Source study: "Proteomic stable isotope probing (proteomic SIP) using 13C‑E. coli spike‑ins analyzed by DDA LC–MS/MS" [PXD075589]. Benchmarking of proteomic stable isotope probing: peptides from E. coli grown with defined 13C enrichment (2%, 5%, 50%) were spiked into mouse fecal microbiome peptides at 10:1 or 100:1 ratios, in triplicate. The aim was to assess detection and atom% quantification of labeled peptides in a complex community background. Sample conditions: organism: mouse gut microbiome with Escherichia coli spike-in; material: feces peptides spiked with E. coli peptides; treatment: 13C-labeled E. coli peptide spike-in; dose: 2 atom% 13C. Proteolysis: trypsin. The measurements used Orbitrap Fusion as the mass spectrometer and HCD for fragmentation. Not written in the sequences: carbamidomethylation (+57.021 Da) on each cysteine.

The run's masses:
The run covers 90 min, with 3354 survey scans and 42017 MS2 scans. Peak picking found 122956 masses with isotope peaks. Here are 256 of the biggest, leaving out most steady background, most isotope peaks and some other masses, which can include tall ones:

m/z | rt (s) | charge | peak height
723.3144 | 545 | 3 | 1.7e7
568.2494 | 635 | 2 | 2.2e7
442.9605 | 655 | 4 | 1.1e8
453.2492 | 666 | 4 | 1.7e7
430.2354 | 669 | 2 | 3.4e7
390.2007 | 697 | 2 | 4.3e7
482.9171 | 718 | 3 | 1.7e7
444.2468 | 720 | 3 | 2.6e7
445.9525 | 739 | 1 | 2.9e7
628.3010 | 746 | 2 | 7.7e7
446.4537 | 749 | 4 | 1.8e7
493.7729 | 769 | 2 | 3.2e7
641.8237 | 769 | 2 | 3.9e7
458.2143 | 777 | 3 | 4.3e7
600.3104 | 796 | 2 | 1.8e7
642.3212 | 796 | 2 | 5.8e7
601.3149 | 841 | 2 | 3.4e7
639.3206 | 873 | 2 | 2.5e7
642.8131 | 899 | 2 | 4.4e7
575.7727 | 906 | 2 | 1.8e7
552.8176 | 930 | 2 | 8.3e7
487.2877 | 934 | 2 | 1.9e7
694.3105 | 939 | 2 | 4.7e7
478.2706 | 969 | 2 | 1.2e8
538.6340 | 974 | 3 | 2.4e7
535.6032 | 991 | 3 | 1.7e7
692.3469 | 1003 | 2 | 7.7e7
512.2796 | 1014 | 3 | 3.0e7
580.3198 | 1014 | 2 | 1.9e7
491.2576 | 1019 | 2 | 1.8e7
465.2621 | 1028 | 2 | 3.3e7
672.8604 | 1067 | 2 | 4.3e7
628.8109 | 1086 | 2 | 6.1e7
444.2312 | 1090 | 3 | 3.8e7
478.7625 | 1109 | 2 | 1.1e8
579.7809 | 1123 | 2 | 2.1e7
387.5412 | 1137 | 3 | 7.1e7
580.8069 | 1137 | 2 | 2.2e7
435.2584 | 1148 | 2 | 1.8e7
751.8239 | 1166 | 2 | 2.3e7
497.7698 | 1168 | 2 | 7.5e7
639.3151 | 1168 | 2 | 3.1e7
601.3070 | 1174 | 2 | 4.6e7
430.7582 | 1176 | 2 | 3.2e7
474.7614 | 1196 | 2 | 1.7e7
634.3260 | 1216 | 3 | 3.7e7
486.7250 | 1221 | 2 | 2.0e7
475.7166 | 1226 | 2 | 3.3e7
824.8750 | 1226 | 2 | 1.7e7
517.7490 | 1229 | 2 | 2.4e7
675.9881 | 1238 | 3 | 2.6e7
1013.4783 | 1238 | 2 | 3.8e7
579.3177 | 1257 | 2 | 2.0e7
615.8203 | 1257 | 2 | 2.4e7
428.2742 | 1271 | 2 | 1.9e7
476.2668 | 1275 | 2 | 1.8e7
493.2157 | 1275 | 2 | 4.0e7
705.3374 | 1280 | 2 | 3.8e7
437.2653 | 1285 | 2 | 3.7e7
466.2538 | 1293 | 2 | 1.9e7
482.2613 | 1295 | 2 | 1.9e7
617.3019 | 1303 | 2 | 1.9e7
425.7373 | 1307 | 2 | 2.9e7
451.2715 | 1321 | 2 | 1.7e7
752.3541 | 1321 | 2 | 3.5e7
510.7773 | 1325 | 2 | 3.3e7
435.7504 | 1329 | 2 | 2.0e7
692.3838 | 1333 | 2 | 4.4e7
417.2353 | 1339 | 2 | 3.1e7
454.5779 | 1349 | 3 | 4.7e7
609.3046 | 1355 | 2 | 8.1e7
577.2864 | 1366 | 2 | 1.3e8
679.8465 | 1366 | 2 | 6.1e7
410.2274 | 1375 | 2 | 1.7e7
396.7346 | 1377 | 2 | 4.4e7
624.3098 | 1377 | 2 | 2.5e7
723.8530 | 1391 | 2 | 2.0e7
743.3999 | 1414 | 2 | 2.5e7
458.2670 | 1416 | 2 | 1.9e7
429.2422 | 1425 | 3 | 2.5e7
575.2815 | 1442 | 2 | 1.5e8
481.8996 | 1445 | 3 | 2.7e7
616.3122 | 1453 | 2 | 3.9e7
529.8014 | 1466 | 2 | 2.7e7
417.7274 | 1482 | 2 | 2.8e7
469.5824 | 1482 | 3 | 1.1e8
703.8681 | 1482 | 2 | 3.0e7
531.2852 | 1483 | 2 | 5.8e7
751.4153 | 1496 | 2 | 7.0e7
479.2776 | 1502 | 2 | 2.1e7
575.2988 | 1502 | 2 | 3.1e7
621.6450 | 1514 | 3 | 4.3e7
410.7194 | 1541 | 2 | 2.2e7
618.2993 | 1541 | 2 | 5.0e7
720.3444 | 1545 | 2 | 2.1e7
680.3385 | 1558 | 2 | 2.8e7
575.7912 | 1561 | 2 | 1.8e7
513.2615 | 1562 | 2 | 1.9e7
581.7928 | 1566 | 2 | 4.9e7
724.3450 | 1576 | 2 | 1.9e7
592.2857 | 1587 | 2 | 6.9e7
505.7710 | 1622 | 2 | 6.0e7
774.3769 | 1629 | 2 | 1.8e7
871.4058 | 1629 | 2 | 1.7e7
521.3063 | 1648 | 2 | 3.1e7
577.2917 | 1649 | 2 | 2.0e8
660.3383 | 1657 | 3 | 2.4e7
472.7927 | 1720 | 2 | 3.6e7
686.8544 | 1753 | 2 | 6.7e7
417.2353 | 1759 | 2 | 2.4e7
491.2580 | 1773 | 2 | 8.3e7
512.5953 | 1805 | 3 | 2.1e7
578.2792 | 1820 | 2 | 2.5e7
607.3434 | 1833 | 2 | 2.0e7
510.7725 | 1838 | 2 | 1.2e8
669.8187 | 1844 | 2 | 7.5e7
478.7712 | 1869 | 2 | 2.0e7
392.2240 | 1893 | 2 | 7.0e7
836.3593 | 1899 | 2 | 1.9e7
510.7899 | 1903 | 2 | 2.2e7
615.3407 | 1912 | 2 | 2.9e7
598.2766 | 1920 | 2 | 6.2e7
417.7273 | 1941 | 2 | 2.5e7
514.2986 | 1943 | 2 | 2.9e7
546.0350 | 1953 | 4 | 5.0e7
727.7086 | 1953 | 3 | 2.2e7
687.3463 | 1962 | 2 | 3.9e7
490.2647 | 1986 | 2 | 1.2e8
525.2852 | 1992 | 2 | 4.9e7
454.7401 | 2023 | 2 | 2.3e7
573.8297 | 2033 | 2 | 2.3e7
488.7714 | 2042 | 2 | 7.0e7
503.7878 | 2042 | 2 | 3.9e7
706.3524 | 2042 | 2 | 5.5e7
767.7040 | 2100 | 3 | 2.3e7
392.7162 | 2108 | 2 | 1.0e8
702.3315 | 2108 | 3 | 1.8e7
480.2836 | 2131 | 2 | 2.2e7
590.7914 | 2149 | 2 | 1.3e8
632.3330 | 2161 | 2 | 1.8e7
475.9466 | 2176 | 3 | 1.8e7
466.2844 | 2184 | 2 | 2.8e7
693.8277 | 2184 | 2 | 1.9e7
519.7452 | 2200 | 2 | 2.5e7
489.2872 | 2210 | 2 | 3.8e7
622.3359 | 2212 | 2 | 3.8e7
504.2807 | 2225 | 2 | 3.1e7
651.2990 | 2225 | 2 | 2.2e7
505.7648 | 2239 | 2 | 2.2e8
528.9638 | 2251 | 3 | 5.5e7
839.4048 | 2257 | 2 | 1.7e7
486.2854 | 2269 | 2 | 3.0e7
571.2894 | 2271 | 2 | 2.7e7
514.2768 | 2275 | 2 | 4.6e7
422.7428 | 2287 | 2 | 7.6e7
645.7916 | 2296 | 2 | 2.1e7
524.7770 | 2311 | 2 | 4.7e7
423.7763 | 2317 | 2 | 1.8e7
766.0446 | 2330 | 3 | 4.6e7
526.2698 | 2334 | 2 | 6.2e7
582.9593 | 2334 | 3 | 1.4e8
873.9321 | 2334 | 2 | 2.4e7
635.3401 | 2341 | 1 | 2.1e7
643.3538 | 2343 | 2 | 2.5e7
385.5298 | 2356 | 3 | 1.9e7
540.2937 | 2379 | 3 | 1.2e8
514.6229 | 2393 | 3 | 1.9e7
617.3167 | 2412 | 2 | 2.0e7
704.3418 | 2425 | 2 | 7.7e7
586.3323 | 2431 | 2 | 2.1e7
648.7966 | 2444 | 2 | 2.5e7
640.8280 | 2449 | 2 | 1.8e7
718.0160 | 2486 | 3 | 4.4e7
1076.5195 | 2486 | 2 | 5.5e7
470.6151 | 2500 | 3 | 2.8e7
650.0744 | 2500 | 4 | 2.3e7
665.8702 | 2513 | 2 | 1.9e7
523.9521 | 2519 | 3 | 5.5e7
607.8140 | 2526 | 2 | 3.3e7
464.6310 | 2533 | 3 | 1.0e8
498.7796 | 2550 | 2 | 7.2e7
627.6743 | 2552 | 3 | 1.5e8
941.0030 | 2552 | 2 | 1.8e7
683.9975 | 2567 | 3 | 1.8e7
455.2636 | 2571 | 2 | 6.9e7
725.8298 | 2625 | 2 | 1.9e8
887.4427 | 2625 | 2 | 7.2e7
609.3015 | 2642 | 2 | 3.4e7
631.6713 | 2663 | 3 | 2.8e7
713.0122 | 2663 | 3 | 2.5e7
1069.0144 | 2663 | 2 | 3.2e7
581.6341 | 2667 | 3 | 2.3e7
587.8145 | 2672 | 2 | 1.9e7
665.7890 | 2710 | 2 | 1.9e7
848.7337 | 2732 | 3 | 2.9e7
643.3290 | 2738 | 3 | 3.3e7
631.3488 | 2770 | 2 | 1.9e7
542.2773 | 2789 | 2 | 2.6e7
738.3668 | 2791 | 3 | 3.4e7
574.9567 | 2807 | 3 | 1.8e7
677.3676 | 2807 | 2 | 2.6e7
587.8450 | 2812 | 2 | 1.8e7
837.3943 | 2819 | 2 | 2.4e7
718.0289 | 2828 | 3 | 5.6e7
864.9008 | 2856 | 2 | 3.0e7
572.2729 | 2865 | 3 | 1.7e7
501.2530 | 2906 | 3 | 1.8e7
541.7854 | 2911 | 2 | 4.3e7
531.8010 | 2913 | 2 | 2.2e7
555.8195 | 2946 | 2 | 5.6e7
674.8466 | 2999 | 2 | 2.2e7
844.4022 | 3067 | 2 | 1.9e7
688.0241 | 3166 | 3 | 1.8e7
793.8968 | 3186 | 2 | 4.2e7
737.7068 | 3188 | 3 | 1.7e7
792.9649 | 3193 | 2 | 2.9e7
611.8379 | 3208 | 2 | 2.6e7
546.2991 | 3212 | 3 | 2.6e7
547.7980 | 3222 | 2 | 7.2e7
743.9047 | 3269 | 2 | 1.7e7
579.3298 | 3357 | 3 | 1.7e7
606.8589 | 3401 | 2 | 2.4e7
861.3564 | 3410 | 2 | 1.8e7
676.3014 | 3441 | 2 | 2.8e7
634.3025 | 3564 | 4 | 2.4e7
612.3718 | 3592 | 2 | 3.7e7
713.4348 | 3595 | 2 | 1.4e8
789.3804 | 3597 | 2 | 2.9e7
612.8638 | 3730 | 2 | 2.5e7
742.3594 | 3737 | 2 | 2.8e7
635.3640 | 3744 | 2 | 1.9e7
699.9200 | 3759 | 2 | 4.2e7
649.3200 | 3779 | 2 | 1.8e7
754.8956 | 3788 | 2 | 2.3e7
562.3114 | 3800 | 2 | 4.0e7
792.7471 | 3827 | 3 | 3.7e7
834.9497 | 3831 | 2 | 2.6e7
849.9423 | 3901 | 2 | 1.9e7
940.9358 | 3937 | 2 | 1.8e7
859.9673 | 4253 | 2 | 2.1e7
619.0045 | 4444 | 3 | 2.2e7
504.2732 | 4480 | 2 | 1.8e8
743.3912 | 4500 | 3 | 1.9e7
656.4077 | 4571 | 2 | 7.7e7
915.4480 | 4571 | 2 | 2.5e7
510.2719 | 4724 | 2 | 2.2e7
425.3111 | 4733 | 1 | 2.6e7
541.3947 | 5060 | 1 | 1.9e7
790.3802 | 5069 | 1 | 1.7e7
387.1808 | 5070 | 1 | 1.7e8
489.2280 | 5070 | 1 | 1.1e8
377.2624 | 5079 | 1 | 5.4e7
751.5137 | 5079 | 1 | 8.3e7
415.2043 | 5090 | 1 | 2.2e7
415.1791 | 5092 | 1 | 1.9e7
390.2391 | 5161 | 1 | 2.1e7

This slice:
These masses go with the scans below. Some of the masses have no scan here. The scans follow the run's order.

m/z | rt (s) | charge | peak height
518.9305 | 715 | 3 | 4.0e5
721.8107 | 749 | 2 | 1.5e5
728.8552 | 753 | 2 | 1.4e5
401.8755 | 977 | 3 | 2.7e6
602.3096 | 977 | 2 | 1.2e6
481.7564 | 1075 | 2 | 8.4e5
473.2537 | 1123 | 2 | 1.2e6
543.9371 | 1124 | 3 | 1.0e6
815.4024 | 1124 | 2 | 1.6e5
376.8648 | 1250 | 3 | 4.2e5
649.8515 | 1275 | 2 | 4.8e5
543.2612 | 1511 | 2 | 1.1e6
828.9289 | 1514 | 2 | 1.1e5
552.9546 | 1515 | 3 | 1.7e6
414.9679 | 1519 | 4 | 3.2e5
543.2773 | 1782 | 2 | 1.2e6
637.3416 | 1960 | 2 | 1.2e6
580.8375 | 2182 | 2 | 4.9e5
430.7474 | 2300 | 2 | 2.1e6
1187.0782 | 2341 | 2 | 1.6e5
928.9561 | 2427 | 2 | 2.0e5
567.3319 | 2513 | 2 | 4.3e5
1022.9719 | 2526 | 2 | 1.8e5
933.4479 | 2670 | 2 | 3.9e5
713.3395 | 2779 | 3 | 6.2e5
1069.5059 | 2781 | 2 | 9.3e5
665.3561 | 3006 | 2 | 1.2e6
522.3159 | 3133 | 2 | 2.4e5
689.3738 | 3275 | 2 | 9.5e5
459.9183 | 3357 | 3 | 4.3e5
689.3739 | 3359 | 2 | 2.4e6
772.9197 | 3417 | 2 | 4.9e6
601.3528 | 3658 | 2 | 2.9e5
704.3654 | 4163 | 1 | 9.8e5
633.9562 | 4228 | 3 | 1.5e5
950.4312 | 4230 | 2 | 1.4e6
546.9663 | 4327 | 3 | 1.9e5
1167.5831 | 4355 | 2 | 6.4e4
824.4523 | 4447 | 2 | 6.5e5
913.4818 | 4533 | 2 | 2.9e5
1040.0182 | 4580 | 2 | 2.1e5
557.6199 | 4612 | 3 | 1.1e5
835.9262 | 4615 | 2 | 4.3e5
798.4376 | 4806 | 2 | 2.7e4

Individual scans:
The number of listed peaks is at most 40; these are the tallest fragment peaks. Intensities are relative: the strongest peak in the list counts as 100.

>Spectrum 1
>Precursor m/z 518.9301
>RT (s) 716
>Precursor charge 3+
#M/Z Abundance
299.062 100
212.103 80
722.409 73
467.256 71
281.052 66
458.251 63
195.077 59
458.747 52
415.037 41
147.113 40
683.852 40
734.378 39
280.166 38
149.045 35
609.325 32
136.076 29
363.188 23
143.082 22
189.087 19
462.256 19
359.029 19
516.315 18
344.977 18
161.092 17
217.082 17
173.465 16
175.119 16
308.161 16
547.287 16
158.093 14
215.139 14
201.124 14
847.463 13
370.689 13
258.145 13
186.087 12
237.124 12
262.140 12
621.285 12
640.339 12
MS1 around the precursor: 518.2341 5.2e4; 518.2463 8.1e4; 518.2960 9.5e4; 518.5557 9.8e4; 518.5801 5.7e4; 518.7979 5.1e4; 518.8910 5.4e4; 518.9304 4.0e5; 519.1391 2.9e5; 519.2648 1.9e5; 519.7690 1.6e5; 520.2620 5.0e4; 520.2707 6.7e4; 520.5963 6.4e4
Peptide: STSSVHSHLETLEK
Assignment confidence: 90%
Assignments: y(1) +K = 147.113, y(9)^2+ = 547.287, y(11)^2+ +SV = 640.339, y(12)^2+ +S = 683.852, y(13)^2+ +T = 734.378, b(2) +ST = 189.087, y(2)-H2O = 258.145, a(2) = 161.092

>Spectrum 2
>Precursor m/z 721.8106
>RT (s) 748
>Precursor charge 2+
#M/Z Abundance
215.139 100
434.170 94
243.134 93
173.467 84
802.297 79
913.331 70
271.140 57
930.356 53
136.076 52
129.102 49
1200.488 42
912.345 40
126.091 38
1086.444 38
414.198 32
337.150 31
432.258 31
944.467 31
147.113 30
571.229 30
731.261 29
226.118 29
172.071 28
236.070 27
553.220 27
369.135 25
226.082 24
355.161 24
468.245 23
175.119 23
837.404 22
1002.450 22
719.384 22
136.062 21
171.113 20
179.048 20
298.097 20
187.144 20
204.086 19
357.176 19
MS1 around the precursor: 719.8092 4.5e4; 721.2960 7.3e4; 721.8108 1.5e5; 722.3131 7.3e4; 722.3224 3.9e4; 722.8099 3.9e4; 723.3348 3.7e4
Peptide: IENGVQACHPTGC
Assignment confidence: 99%
Assignments: y(1) +C = 179.048, y(2) +G = 236.070, y(4) +PT = 434.170, y(5) +H = 571.229, y(6) +C = 731.261, y(7) +A = 802.297, y(8) +Q = 930.356, y(10) +GV = 1086.444, y(11) +N = 1200.488, b(2) +IE = 243.134, b(3) +N = 357.176, b(4) +G = 414.198, y(5)-H2O = 553.220, y(8)-H2O = 912.345, y(8)-NH3 = 913.331, a(2) = 215.139, int(NG) = 172.071, int(NGV) = 271.140, int(CH) = 298.097, int(ACH) = 369.135

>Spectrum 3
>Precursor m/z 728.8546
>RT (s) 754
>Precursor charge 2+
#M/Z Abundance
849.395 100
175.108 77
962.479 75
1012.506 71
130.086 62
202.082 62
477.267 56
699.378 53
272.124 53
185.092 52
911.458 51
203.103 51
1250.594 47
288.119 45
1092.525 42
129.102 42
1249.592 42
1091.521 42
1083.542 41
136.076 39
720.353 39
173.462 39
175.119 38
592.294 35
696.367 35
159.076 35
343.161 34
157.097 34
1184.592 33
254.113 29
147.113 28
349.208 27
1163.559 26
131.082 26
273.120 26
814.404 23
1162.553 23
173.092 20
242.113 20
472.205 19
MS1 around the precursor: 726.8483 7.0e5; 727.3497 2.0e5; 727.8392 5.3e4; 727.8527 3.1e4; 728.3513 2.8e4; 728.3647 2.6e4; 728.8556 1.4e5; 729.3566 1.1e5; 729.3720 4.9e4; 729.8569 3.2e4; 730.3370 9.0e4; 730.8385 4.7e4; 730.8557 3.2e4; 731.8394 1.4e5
Peptide: SNATATSQGTYTVR
Assignment confidence: 99%
Assignments: y(1) +R = 175.119, y(6) = 696.367, y(8) +SQ = 911.458, y(9) +T = 1012.506, y(10) +A = 1083.542, y(11) +T = 1184.592, b(2) +SN = 202.082, b(3) +A = 273.120, imm. Y = 136.076

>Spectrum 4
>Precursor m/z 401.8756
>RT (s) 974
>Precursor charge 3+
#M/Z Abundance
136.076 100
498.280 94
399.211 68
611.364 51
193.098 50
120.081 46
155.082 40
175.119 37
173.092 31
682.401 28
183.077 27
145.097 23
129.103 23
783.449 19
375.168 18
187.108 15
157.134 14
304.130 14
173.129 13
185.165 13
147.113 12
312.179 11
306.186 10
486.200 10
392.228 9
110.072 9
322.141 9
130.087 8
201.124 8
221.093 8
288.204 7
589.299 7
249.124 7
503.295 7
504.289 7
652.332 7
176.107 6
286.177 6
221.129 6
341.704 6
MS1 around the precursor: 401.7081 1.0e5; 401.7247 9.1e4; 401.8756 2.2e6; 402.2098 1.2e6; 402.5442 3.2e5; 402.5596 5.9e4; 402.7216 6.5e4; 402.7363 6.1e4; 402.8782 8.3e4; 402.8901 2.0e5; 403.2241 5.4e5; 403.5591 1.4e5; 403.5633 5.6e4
Peptide: EAGYTAIVSHR
Assignment confidence: 99%
Assignments: y(1) +R = 175.119, y(2) +H = 312.179, y(3) +S = 399.211, y(4) +V = 498.280, y(5) +I = 611.364, y(5)^2+ = 306.186, y(6) +A = 682.401, y(6)^2+ = 341.704, y(7) +T = 783.449, y(7)^2+ = 392.228, b(2)-H2O = 183.077, a(2) = 173.092, int(VS) = 187.108, int(GY-CO) = 193.098, int(GY) = 221.093, int(TAI) = 286.177, int(GYT-H2O) = 304.130, int(GYT) = 322.141, imm. H = 110.072, imm. Y = 136.076

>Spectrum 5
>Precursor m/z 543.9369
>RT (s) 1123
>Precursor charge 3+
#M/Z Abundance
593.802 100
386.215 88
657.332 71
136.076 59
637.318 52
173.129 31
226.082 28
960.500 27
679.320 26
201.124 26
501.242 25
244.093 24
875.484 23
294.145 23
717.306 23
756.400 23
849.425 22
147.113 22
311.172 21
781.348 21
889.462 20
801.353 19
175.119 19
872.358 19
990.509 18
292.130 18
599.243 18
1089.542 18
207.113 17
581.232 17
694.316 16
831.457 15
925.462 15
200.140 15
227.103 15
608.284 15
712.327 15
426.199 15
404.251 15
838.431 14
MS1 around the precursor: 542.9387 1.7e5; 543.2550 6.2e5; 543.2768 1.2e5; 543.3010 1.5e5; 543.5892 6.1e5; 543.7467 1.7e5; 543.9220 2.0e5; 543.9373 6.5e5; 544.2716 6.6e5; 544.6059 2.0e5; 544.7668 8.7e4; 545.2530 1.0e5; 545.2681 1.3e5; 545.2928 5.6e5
Peptide: ENISPEEADQIKEK
Assignment confidence: 99%
Assignments: y(1) +K = 147.113, y(3) +KE = 404.251, y(7) = 831.457, y(8) +E = 960.500, y(9) +E = 1089.542, y(10)^2+ +P = 593.802, y(11)^2+ +S = 637.318, b(2) +EN = 244.093, b(2)-H2O = 226.082, b(4)-H2O = 426.199
Looks chimeric with: SHTEGSLCVGVDPNR/3 at m/z 543.25, with y(1) = 175.119, y(3) = 386.215, y(4) = 501.242, b(6) = 599.243, y(6) = 657.332, b(7) = 712.327, y(7) = 756.400, b(8) = 872.358

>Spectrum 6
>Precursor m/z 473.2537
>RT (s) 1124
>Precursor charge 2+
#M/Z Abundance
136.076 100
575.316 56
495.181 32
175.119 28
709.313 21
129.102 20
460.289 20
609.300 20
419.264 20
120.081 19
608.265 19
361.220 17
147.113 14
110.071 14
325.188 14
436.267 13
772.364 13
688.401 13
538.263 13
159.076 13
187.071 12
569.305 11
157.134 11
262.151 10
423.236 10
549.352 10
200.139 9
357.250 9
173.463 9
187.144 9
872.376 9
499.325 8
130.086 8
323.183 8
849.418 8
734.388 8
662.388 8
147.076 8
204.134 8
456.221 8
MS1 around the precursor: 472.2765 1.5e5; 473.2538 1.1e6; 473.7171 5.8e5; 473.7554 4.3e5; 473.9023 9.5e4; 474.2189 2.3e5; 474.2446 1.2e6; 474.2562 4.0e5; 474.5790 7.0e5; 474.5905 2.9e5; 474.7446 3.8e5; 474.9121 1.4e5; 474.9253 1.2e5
Peptide: EGAIDVVSR
Assignment confidence: 99%
Assignments: y(1) +R = 175.119, y(2) +S = 262.151, y(3) +V = 361.220, y(4) +V = 460.289, y(5) +D = 575.316, y(6) +I = 688.401, b(2) +EG = 187.071, a(2) = 159.076

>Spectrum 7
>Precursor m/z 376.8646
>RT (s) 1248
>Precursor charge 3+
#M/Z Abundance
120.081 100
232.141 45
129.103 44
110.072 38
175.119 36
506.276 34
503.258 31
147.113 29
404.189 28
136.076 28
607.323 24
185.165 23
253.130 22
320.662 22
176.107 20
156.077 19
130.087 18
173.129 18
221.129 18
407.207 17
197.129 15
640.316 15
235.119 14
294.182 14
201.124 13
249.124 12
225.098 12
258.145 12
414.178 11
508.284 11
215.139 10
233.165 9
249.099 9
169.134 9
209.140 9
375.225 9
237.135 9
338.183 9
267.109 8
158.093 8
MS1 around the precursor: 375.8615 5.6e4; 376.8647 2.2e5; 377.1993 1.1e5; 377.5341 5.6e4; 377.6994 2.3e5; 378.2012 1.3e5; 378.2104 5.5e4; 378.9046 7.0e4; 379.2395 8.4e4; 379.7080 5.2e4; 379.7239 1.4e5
Peptide: VLFEHVGDGR
Assignment confidence: 99%
Assignments: y(1) +R = 175.119, y(2) +G = 232.141, y(4) +GD = 404.189, y(5) +V = 503.258, y(6) +H = 640.316, y(6)^2+ = 320.662, y(1)-NH3 = 158.093, a(2) = 185.165, int(HV-CO) = 209.140, int(HV) = 237.135, int(EH-H2O) = 249.099, int(EH) = 267.109, int(FEH) = 414.178, imm. H = 110.072, imm. F = 120.081

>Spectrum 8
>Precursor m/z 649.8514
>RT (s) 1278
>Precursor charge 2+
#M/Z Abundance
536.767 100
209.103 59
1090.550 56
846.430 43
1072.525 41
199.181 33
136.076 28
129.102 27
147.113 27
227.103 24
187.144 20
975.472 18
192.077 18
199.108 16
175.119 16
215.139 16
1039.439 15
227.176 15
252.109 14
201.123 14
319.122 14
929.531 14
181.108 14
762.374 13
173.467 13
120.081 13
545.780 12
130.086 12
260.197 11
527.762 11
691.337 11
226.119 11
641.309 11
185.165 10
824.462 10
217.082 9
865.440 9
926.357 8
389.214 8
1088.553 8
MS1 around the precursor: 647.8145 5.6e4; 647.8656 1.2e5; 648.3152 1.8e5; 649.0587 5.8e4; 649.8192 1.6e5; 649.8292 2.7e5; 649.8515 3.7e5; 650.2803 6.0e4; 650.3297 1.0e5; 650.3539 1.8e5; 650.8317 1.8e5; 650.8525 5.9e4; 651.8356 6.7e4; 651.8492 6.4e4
Peptide: ILPEGTGEINQK
Assignment confidence: 90%
Assignments: y(1) +K = 147.113, y(3) +NQ = 389.214, y(8) = 846.430, y(9) +E = 975.472, y(10) +P = 1072.525, y(10)^2+ = 536.767, b(2) +IL = 227.176, y(1)-H2O = 129.102, y(1)-NH3 = 130.086, y(10)-H2O^2+ = 527.762, a(2) = 199.181

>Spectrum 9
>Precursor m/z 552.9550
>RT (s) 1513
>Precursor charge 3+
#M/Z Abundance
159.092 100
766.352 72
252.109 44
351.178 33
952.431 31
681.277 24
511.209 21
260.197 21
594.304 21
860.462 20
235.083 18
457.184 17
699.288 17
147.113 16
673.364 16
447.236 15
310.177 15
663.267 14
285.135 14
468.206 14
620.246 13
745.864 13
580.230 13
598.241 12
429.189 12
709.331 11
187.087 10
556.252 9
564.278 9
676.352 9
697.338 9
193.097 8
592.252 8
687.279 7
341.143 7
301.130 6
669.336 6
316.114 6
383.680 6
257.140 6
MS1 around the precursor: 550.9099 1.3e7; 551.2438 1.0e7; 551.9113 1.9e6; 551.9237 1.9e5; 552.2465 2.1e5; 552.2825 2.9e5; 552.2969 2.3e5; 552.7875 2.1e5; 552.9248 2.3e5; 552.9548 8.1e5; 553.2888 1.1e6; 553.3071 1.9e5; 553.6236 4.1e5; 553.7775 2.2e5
Peptide: HFGDVLQPAKPEYR
Assignment confidence: 90%
Assignments: y(4) = 564.278, y(7) +PAK = 860.462, b(2) +HF = 285.135, b(4) +GD = 457.184, b(5) +V = 556.252, b(6) +L = 669.336, a(2) = 257.140, a(4) = 429.189

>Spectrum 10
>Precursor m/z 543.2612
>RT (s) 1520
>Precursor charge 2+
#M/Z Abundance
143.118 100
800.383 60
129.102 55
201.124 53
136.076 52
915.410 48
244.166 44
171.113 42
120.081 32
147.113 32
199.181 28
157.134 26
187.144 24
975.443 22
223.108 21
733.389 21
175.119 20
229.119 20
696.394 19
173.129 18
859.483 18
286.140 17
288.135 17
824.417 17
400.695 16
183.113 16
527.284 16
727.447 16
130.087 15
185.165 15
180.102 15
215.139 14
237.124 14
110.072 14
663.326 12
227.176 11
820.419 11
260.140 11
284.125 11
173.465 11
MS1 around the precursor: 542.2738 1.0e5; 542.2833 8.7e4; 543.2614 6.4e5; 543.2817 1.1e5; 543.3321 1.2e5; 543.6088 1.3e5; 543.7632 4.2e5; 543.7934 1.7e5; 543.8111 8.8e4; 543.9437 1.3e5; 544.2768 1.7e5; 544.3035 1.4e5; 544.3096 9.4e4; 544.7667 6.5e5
Peptide: AVDPTEYYK
Assignment confidence: 45%
Not ruled out: anything else (prob. 55%)
Assignments: y(1) +K = 147.113, y(6) = 800.383, y(6)^2+ = 400.695, y(7) +D = 915.410, b(2) +AV = 171.113, b(3) +D = 286.140, y(1)-H2O = 129.102, y(1)-NH3 = 130.087, a(2) = 143.118, imm. Y = 136.076

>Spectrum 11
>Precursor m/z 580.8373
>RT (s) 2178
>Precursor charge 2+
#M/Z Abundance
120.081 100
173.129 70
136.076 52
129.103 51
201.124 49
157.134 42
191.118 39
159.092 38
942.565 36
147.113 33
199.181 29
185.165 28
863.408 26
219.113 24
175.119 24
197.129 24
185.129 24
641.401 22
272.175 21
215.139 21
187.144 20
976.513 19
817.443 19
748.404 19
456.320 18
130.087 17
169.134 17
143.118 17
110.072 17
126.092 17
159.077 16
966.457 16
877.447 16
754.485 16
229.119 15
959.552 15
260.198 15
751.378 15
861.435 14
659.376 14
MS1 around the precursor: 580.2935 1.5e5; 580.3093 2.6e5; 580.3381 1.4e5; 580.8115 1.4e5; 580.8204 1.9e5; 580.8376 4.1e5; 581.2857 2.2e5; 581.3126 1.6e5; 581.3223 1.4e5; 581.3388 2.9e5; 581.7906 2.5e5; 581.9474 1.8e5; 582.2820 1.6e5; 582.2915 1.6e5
Peptide: FASTLNAPVIK
Assignment confidence: 99%
Assignments: y(1) +K = 147.113, y(2) +I = 260.198, y(4) +PV = 456.320, y(6) +NA = 641.401, y(7) +L = 754.485, y(9) +ST = 942.565, b(2) +FA = 219.113, y(1)-H2O = 129.103, y(1)-NH3 = 130.087, a(2) = 191.118, imm. F = 120.081

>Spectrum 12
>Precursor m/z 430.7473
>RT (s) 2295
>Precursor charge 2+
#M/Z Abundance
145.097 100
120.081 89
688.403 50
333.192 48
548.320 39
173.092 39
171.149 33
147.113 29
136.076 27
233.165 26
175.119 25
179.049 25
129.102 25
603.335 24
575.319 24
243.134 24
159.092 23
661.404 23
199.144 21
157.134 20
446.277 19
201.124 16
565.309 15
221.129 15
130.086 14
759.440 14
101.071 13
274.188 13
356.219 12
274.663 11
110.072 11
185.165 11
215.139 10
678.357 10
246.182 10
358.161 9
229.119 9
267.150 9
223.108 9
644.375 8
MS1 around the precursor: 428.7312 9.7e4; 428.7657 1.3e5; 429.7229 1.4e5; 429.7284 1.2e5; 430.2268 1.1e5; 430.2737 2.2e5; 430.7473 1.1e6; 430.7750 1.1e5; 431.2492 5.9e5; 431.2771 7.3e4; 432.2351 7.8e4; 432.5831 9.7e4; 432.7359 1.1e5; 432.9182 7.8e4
Peptide: TALEIWK
Assignment confidence: 99%
Assignments: y(1) +K = 147.113, y(2) +W = 333.192, y(3) +I = 446.277, y(4) +E = 575.319, y(5) +L = 688.403, y(6) +A = 759.440, b(2) +TA = 173.092, y(1)-H2O = 129.102, y(1)-NH3 = 130.086, a(2) = 145.097, int(LEI) = 356.219, imm. W = 159.092

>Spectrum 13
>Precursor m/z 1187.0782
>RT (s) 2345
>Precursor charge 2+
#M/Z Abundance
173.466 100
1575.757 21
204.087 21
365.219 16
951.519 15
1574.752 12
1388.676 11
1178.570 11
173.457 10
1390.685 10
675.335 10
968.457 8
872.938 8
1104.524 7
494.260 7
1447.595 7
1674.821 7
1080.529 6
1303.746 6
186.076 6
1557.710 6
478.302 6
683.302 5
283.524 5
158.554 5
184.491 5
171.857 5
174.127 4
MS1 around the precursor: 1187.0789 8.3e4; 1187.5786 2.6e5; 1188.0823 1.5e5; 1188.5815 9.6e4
Peptide: unidentified

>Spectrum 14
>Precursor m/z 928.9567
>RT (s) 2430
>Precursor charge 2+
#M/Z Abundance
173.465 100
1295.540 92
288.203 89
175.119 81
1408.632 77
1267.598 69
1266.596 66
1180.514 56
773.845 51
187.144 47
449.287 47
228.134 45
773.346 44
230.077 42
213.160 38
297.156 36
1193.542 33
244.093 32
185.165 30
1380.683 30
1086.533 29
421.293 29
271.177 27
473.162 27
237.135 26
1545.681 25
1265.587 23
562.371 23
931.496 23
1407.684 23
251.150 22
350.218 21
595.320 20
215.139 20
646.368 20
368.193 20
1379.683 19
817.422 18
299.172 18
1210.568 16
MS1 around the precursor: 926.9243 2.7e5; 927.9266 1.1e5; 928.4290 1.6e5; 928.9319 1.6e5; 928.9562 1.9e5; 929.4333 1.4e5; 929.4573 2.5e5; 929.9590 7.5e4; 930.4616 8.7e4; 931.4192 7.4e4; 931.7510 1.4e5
Peptide: none found

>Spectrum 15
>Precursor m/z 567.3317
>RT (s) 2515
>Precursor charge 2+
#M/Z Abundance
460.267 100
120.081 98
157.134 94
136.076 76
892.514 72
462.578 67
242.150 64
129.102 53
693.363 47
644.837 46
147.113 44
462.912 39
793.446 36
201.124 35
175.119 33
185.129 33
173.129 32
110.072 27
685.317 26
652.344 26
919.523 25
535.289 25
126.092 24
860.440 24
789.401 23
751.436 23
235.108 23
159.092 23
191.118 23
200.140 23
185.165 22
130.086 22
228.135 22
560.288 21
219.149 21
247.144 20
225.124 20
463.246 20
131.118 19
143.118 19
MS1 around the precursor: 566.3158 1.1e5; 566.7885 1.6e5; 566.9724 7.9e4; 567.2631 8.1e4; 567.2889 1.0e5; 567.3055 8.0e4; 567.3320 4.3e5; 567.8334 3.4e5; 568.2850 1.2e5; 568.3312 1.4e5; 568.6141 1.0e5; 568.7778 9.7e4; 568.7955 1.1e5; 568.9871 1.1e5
Peptide: IQVFEGTVIK
Assignment confidence: 90%
Assignments: y(1) +K = 147.113, y(7) = 793.446, y(8) +V = 892.514, b(2) +IQ = 242.150, y(1)-H2O = 129.102, y(1)-NH3 = 130.086, b(2)-NH3 = 225.124, imm. F = 120.081

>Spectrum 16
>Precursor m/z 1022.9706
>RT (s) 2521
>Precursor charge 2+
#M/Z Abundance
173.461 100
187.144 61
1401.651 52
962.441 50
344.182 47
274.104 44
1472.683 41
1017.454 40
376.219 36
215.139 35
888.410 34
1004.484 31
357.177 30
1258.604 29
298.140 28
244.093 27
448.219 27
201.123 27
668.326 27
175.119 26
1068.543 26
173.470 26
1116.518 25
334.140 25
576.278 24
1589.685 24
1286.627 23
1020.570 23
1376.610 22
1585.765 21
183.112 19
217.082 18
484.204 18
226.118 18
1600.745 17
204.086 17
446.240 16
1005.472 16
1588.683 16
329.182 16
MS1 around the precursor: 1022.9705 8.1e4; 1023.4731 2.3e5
Peptide: TIEITCTTYPYADMHTK
Assignment confidence: 90%
Assignments: y(8) = 962.441, y(13) = 1588.683, b(2) +TI = 215.139, b(3) +E = 344.182, a(2) = 187.144, y(13) 13C = 1589.685

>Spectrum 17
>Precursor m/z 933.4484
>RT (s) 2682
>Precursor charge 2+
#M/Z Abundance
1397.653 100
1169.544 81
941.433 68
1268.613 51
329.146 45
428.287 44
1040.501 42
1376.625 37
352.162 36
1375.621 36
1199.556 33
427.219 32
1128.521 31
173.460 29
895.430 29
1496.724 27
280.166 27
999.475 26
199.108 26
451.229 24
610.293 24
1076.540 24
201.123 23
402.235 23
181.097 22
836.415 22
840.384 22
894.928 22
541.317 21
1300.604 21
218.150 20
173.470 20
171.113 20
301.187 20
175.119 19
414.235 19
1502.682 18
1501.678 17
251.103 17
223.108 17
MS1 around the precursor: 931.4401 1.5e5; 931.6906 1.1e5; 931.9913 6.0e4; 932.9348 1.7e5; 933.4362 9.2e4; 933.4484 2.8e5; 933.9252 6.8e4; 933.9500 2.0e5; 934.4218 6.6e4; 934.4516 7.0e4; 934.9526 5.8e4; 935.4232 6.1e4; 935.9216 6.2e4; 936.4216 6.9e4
Peptide: GNPTVEVEVTTESGSFGR
Assignment confidence: 99%
Assignments: y(1) +R = 175.119, y(6) = 610.293, y(8) +TE = 840.384, y(9) +T = 941.433, y(10) +V = 1040.501, y(11) +E = 1169.544, y(12) +V = 1268.613, y(13) +E = 1397.653, y(14) +V = 1496.724, b(4)-H2O = 352.162, b(5)-H2O = 451.229, int(PT-CO) = 171.113, int(PT-H2O) = 181.097, int(PT) = 199.108, int(TV) = 201.123, int(PTVE) = 427.219
Looks chimeric with: YSISNTAEYGDYVTGPK/2 at m/z 932.93, with b(2) = 251.103, y(3) = 301.187, y(4) = 402.235, y(8) = 836.415, y(9) = 999.475, y(10) = 1128.521, y(11) = 1199.556, y(12) = 1300.604, y(14) = 1501.678

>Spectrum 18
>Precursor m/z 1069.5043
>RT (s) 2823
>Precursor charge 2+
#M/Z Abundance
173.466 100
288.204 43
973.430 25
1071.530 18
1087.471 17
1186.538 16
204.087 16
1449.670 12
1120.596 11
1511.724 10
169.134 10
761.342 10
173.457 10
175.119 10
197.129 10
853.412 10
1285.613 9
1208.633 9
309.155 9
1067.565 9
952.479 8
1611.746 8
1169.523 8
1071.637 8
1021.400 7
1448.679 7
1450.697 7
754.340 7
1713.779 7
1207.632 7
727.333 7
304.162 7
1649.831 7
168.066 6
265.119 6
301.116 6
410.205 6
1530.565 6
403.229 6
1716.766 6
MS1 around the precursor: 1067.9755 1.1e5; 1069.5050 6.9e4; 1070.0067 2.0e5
Peptide: VPAGTTYYVVNPDNDEN[Deamidated]LR
Assignment confidence: 99%
Assignments: y(1) +R = 175.119, y(2) +L = 288.204, y(3) +N[Deamidated] = 403.229, y(6) +NDE = 761.342, y(8) +PD = 973.430, y(9) +N = 1087.471, y(10) +V = 1186.538, y(11) +V = 1285.613, y(12) +Y = 1448.679, y(13) +Y = 1611.746, b(2) +VP = 197.129, b(8) = 853.412, b(9) +V = 952.479, y(10)-NH3 = 1169.523, a(2) = 169.134, y(12) 13C = 1449.670

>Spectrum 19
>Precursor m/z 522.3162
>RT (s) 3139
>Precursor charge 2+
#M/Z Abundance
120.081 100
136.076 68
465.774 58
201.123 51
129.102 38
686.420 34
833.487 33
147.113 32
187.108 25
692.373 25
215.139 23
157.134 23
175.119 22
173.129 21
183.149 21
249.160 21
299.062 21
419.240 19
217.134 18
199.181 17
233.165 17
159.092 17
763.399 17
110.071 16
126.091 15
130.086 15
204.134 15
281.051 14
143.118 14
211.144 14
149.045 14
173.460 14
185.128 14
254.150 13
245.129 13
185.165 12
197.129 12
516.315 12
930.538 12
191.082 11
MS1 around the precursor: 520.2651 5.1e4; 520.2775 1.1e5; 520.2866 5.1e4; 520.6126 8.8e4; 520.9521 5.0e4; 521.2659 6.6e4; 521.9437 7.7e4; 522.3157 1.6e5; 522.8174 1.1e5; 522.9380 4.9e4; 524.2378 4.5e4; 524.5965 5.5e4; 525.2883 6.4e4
Peptide: IPFGIAQIGK
Assignment confidence: 99%
Assignments: y(1) +K = 147.113, y(2) +G = 204.134, y(5) +AQI = 516.315, y(7) +GI = 686.420, y(8) +F = 833.487, y(9) +P = 930.538, y(9)^2+ = 465.774, b(2) +IP = 211.144, y(1)-H2O = 129.102, y(1)-NH3 = 130.086, y(2)-NH3 = 187.108, a(2) = 183.149, imm. F = 120.081

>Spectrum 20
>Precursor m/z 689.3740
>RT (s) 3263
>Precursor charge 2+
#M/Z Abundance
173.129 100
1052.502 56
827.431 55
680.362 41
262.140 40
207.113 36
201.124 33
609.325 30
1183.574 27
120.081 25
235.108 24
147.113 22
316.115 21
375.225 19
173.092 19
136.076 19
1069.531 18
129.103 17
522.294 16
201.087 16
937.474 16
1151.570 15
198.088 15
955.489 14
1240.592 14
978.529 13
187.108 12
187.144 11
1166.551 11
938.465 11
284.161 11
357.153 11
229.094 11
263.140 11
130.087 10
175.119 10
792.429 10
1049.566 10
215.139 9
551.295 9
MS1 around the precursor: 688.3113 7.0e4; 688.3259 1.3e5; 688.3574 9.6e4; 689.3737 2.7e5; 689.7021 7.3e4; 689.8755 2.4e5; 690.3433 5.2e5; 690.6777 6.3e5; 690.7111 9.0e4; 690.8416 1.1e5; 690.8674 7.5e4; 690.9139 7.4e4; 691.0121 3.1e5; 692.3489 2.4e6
Peptide: GASLASVMGATLATK
Assignment confidence: 90%
Assignments: y(1) +K = 147.113, y(8) = 792.429, y(10) +SV = 978.529, y(11) +A = 1049.566, y(1)-H2O = 129.103, y(1)-NH3 = 130.087, b(3)-H2O = 198.088, precursor-H2O^2+ = 680.362

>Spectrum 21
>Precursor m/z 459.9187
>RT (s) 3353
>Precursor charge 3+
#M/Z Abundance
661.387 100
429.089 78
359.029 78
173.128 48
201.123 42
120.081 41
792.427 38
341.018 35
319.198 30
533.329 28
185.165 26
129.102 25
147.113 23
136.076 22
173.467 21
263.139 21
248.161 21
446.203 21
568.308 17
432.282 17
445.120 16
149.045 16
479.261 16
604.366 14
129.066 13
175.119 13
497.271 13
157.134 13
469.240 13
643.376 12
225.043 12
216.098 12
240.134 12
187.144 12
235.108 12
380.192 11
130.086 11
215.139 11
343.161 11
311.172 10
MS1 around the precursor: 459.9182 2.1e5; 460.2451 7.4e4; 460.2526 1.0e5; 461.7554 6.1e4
Peptide: GASLASVMGATLATK
Assignment confidence: 99%
Assignments: y(1) +K = 147.113, y(2) +T = 248.161, y(3) +A = 319.198, y(4) +L = 432.282, y(5) +T = 533.329, y(6) +A = 604.366, y(7) +G = 661.387, y(8) +M = 792.427, b(2) +GA = 129.066, b(3) +S = 216.098, y(1)-H2O = 129.102, y(1)-NH3 = 130.086, y(7)-H2O = 643.376, b(4)-H2O = 311.172, b(6)-H2O = 469.240, b(7)-H2O = 568.308

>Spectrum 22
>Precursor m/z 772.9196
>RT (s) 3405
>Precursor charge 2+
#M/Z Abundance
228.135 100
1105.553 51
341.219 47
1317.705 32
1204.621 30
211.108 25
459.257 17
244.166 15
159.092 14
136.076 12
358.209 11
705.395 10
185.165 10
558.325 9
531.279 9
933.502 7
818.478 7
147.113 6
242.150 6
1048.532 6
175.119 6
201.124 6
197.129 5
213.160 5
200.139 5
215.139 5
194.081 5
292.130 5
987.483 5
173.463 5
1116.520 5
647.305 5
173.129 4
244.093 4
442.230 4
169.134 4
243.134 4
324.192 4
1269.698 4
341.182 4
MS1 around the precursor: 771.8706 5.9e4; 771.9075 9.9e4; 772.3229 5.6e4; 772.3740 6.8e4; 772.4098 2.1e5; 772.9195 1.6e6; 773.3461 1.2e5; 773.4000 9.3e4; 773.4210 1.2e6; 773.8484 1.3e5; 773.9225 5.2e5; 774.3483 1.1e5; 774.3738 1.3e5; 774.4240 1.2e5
Peptide: VQLVGDDLFVTNPK
Assignment confidence: 99%
Assignments: y(1) +K = 147.113, y(2) +P = 244.166, y(3) +N = 358.209, y(4) +T = 459.257, y(5) +V = 558.325, y(6) +F = 705.395, y(7) +L = 818.478, y(8) +D = 933.502, y(9) +D = 1048.532, y(10) +G = 1105.553, y(11) +V = 1204.621, y(12) +L = 1317.705, b(2) +VQ = 228.135, b(3) +L = 341.219, y(3)-NH3 = 341.182, y(4)-NH3 = 442.230, b(2)-NH3 = 211.108, b(3)-NH3 = 324.192, a(2) = 200.139, int(VT-CO) = 173.129, int(LV-CO) = 185.165, int(VT) = 201.124, int(LV) = 213.160, int(QL) = 242.150

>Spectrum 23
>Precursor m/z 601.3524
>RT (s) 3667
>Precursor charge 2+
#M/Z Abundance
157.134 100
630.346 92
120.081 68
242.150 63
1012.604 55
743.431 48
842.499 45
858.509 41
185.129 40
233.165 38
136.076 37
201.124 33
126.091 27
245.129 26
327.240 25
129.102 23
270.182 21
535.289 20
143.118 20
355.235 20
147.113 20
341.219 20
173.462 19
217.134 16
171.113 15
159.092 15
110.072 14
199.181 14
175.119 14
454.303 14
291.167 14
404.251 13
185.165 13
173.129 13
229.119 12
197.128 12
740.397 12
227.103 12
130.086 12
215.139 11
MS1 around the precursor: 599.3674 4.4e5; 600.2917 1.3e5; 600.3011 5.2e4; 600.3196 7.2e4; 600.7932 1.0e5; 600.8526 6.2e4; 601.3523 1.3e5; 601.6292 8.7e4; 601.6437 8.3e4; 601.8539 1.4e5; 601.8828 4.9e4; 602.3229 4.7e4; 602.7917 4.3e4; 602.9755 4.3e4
Peptide: KNTPILMVSAK
Assignment confidence: 80%
Not ruled out: anything else (prob. 20%)
Assignments: y(1) +K = 147.113, y(4) +VSA = 404.251, y(5) +M = 535.289, y(8) +PIL = 858.509, y(1)-H2O = 129.102, y(1)-NH3 = 130.086, y(2)-NH3 = 201.124

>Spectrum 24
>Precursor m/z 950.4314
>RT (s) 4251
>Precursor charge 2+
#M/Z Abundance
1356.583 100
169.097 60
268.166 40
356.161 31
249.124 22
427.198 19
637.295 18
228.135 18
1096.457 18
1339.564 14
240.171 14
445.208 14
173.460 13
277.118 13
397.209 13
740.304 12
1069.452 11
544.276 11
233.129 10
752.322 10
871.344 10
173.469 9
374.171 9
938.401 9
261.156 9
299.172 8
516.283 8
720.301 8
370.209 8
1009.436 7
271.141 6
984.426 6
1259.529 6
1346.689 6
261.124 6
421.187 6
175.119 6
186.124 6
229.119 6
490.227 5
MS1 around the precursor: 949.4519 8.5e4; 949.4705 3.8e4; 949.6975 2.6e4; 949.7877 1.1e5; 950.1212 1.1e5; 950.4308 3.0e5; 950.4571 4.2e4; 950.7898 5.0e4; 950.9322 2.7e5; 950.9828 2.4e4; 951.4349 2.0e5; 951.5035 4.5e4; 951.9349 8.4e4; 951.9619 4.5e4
Peptide: EFPAVPYSAWDFNDNK
Assignment confidence: 99%
Assignments: y(2) +NK = 261.156, y(4) +ND = 490.227, y(5) +F = 637.295, y(6) +D = 752.322, y(7) +W = 938.401, y(8) +A = 1009.436, y(10) +YS = 1259.529, y(11) +P = 1356.583, b(2) +EF = 277.118, b(3) +P = 374.171, b(4) +A = 445.208, b(5) +V = 544.276, y(11)-NH3 = 1339.564, b(3)-H2O = 356.161, b(4)-H2O = 427.198, a(2) = 249.124, a(5) = 516.283, int(PA) = 169.097, int(PY-CO) = 233.129, int(PY) = 261.124, int(PAV) = 268.166, int(PYSAWD) = 720.301

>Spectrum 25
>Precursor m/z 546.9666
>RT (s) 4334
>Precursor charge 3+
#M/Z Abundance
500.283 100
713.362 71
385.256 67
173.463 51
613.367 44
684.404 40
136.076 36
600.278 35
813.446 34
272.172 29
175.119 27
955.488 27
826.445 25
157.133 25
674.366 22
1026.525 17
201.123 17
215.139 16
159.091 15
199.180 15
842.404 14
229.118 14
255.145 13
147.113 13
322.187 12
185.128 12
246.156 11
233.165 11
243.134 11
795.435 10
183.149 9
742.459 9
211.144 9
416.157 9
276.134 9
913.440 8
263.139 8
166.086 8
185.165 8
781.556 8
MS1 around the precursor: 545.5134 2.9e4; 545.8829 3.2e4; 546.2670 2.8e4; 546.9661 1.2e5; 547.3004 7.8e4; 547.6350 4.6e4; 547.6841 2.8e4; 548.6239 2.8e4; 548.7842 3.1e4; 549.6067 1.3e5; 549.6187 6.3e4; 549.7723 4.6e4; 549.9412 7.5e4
Peptide: LAHYDILEALDLPR
Assignment confidence: 99%
Assignments: y(1) +R = 175.119, y(2) +P = 272.172, y(3) +L = 385.256, y(4) +D = 500.283, y(5) +L = 613.367, y(6) +A = 684.404, y(7) +E = 813.446, b(2) +LA = 185.128, b(3) +H = 322.187, b(5) +YD = 600.278, b(6) +I = 713.362, b(7) +L = 826.445, b(8) +E = 955.488, b(9) +A = 1026.525, y(2)-NH3 = 255.145, y(7)-H2O = 795.435, a(2) = 157.133, int(LP-CO) = 183.149, int(DI-CO) = 201.123, int(LP) = 211.144, int(LE-CO) = 215.139, int(DI) = 229.118, int(LE) = 243.134, int(HYD) = 416.157, imm. Y = 136.076

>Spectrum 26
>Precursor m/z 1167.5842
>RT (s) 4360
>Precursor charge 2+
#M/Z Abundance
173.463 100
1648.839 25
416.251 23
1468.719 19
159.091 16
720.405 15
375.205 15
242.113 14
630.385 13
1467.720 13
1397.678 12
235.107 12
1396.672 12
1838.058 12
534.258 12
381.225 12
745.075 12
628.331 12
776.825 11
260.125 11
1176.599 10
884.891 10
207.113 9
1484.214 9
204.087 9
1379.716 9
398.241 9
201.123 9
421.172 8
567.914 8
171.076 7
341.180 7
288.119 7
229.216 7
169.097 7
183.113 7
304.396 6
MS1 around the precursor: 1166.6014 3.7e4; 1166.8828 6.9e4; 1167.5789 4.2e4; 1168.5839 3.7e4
Peptide: none found

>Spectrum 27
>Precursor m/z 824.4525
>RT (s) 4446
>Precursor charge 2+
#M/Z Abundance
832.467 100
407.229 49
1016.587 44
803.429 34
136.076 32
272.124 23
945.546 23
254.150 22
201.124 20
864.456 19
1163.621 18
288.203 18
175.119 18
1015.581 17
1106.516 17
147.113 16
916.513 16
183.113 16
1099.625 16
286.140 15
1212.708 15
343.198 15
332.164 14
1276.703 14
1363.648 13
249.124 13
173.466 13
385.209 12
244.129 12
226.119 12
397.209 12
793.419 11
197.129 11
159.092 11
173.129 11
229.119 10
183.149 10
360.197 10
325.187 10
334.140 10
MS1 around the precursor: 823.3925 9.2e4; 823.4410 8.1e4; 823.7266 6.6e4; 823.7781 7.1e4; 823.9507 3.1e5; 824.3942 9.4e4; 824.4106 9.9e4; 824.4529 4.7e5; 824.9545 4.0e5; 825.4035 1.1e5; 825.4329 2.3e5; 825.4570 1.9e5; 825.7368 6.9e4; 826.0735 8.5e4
Peptide: ISAFDVVLPEGIPYK
Assignment confidence: 90%
Assignments: y(1) +K = 147.113, y(3) +PY = 407.229, y(7) = 803.429, y(8) +L = 916.513, y(9) +V = 1015.581, b(2) +IS = 201.124, b(2)-H2O = 183.113, b(3)-H2O = 254.150, a(2) = 173.129, int(AFD) = 334.140, int(LPEG) = 397.209, imm. Y = 136.076

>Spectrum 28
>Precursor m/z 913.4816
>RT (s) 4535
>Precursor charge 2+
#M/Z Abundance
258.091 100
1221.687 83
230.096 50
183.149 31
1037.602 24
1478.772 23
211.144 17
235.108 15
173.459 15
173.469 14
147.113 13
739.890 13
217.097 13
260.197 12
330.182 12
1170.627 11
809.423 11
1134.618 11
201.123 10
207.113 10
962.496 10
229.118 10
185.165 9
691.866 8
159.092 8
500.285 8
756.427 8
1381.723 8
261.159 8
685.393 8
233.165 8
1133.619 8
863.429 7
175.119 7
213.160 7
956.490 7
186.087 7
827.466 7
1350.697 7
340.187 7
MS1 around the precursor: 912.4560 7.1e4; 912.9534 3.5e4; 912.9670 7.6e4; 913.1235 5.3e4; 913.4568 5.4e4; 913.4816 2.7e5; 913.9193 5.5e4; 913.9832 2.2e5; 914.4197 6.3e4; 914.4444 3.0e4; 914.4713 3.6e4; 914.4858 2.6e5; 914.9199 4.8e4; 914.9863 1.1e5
Peptide: FSLPCPSPLAAYYVLK
Assignment confidence: 99%
Assignments: y(1) +K = 147.113, y(2) +L = 260.197, y(5) +YYV = 685.393, y(6) +A = 756.427, y(7) +A = 827.466, y(9) +PL = 1037.602, y(11) +PS = 1221.687, y(12) +C = 1381.723, y(13) +P = 1478.772, y(13)^2+ = 739.890, b(2) +FS = 235.108, b(2)-H2O = 217.097, b(3)-H2O = 330.182, a(2) = 207.113

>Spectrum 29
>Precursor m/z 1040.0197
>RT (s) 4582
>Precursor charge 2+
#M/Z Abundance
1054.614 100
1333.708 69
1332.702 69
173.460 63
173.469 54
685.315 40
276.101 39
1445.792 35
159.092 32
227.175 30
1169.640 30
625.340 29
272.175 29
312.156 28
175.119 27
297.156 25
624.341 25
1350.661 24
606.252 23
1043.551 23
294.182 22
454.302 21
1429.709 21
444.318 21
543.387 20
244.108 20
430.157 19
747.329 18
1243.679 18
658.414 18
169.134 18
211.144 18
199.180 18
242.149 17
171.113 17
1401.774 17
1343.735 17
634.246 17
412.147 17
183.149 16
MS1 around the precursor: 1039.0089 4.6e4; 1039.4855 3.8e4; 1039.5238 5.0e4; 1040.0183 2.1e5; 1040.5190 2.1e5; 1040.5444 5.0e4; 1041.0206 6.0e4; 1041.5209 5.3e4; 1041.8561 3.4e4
Peptide: SDSTGWIYDPEGIDVALLK
Assignment confidence: 90%
Assignments: y(4) = 444.318, y(5) +V = 543.387, y(6) +D = 658.414, y(10) = 1054.614, y(11) +D = 1169.640, y(12) +Y = 1332.702, y(13) +I = 1445.792, b(6) = 634.246, b(7) +I = 747.329, b(5)-H2O = 430.157, a(6) = 606.252, imm. W = 159.092, y(12) 13C = 1333.708

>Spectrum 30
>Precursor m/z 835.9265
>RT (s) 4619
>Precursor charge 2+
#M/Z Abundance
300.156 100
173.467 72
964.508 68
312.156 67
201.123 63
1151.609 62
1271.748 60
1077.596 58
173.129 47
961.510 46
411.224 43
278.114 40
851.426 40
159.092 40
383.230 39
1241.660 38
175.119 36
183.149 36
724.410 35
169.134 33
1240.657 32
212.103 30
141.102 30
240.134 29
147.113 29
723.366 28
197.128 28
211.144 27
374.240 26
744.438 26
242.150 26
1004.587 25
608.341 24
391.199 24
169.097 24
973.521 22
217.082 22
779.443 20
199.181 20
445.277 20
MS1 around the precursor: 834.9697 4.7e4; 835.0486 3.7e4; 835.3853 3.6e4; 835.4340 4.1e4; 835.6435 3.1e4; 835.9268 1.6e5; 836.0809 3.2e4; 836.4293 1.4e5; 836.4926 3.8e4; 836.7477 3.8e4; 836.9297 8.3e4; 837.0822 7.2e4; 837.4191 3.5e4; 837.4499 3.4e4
Peptide: ADLMYLLQDYANIK
Assignment confidence: 99%
Assignments: y(1) +K = 147.113, y(3) +NI = 374.240, y(4) +A = 445.277, y(5) +Y = 608.341, y(6) +D = 723.366, y(7) +Q = 851.426, y(8) +L = 964.508, y(9) +L = 1077.596, y(10) +Y = 1240.657, b(3) +ADL = 300.156, y(10) 13C = 1241.660

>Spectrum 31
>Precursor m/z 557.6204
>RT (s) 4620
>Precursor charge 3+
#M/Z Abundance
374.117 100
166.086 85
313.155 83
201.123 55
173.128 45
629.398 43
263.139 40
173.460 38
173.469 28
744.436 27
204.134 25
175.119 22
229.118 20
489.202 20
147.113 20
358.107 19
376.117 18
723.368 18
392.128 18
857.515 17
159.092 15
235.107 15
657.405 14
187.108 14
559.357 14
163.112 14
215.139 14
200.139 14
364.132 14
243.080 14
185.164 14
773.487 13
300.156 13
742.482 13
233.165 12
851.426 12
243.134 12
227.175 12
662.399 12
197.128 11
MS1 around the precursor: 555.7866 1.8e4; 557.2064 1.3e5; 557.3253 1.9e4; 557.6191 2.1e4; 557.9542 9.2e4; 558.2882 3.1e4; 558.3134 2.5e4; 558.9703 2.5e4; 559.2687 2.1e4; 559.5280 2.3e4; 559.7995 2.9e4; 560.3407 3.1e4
Same neutral mass as scan 30, at another charge and at about the same time. Recurring here: that scan's b(3), y(1), y(6) and y(7).
Peptide: ADLMYLLQDYANIK
Assignment confidence: 90%
Assignments: y(1) +K = 147.113, y(6) = 723.368, y(7) +Q = 851.426, b(3) +ADL = 300.156

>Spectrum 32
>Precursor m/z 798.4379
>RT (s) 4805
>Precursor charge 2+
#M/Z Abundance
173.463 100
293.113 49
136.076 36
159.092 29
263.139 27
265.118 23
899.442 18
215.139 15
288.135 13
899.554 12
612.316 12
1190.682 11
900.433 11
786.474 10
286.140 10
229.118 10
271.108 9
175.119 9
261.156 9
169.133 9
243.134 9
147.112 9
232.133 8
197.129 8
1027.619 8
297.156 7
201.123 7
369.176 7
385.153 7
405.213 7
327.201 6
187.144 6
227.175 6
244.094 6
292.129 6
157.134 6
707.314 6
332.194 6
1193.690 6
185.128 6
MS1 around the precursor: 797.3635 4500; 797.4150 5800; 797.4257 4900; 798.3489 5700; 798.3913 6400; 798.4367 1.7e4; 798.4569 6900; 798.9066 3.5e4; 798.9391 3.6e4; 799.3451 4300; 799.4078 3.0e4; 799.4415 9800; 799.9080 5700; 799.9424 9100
Peptide: YEIYQLIIDLANK
Assignment confidence: 99%
Assignments: y(1) +K = 147.112, y(2) +N = 261.156, y(3) +A = 332.194, y(7) = 786.474, y(8) +L = 899.554, y(9) +Q = 1027.619, y(10) +Y = 1190.682, b(2) +YE = 293.113, a(2) = 265.118, int(IYQ) = 405.213, imm. Y = 136.076

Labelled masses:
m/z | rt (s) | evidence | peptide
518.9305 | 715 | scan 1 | STSSVHSHLETLEK
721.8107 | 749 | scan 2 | IENGVQACHPTGC
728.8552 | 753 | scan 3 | SNATATSQGTYTVR
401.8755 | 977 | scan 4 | EAGYTAIVSHR
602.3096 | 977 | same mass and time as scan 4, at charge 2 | EAGYTAIVSHR
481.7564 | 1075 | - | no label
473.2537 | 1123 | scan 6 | EGAIDVVSR
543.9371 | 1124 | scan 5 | ENISPEEADQIKEK
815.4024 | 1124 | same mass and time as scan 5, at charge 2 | ENISPEEADQIKEK
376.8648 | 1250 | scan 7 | VLFEHVGDGR
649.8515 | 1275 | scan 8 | ILPEGTGEINQK
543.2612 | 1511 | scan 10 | AVDPTEYYK (only a guess)
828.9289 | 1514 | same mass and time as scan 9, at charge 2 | HFGDVLQPAKPEYR
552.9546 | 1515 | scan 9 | HFGDVLQPAKPEYR
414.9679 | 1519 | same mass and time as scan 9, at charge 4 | HFGDVLQPAKPEYR
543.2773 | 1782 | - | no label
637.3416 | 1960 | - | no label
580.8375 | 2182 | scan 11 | FASTLNAPVIK
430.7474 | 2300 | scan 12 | TALEIWK
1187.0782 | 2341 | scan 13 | no label
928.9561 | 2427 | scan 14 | no label
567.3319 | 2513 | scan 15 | IQVFEGTVIK
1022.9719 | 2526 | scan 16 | TIEITCTTYPYADMHTK
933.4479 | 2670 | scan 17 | GNPTVEVEVTTESGSFGR
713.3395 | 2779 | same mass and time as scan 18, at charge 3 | VPAGTTYYVVNPDNDEN[Deamidated]LR
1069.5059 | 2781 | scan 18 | VPAGTTYYVVNPDNDEN[Deamidated]LR
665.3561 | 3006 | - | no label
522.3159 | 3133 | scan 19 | IPFGIAQIGK
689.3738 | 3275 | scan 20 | GASLASVMGATLATK
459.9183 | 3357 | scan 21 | GASLASVMGATLATK
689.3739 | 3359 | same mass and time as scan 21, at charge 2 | GASLASVMGATLATK
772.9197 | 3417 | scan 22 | VQLVGDDLFVTNPK
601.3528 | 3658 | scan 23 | KNTPILMVSAK (uncertain)
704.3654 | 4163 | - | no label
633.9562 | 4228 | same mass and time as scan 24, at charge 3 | EFPAVPYSAWDFNDNK
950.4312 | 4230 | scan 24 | EFPAVPYSAWDFNDNK
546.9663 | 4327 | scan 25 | LAHYDILEALDLPR
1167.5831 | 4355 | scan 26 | no label
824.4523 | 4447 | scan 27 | ISAFDVVLPEGIPYK
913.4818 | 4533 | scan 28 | FSLPCPSPLAAYYVLK
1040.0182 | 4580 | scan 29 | SDSTGWIYDPEGIDVALLK
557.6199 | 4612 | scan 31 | ADLMYLLQDYANIK
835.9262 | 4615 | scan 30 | ADLMYLLQDYANIK
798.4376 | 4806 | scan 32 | YEIYQLIIDLANK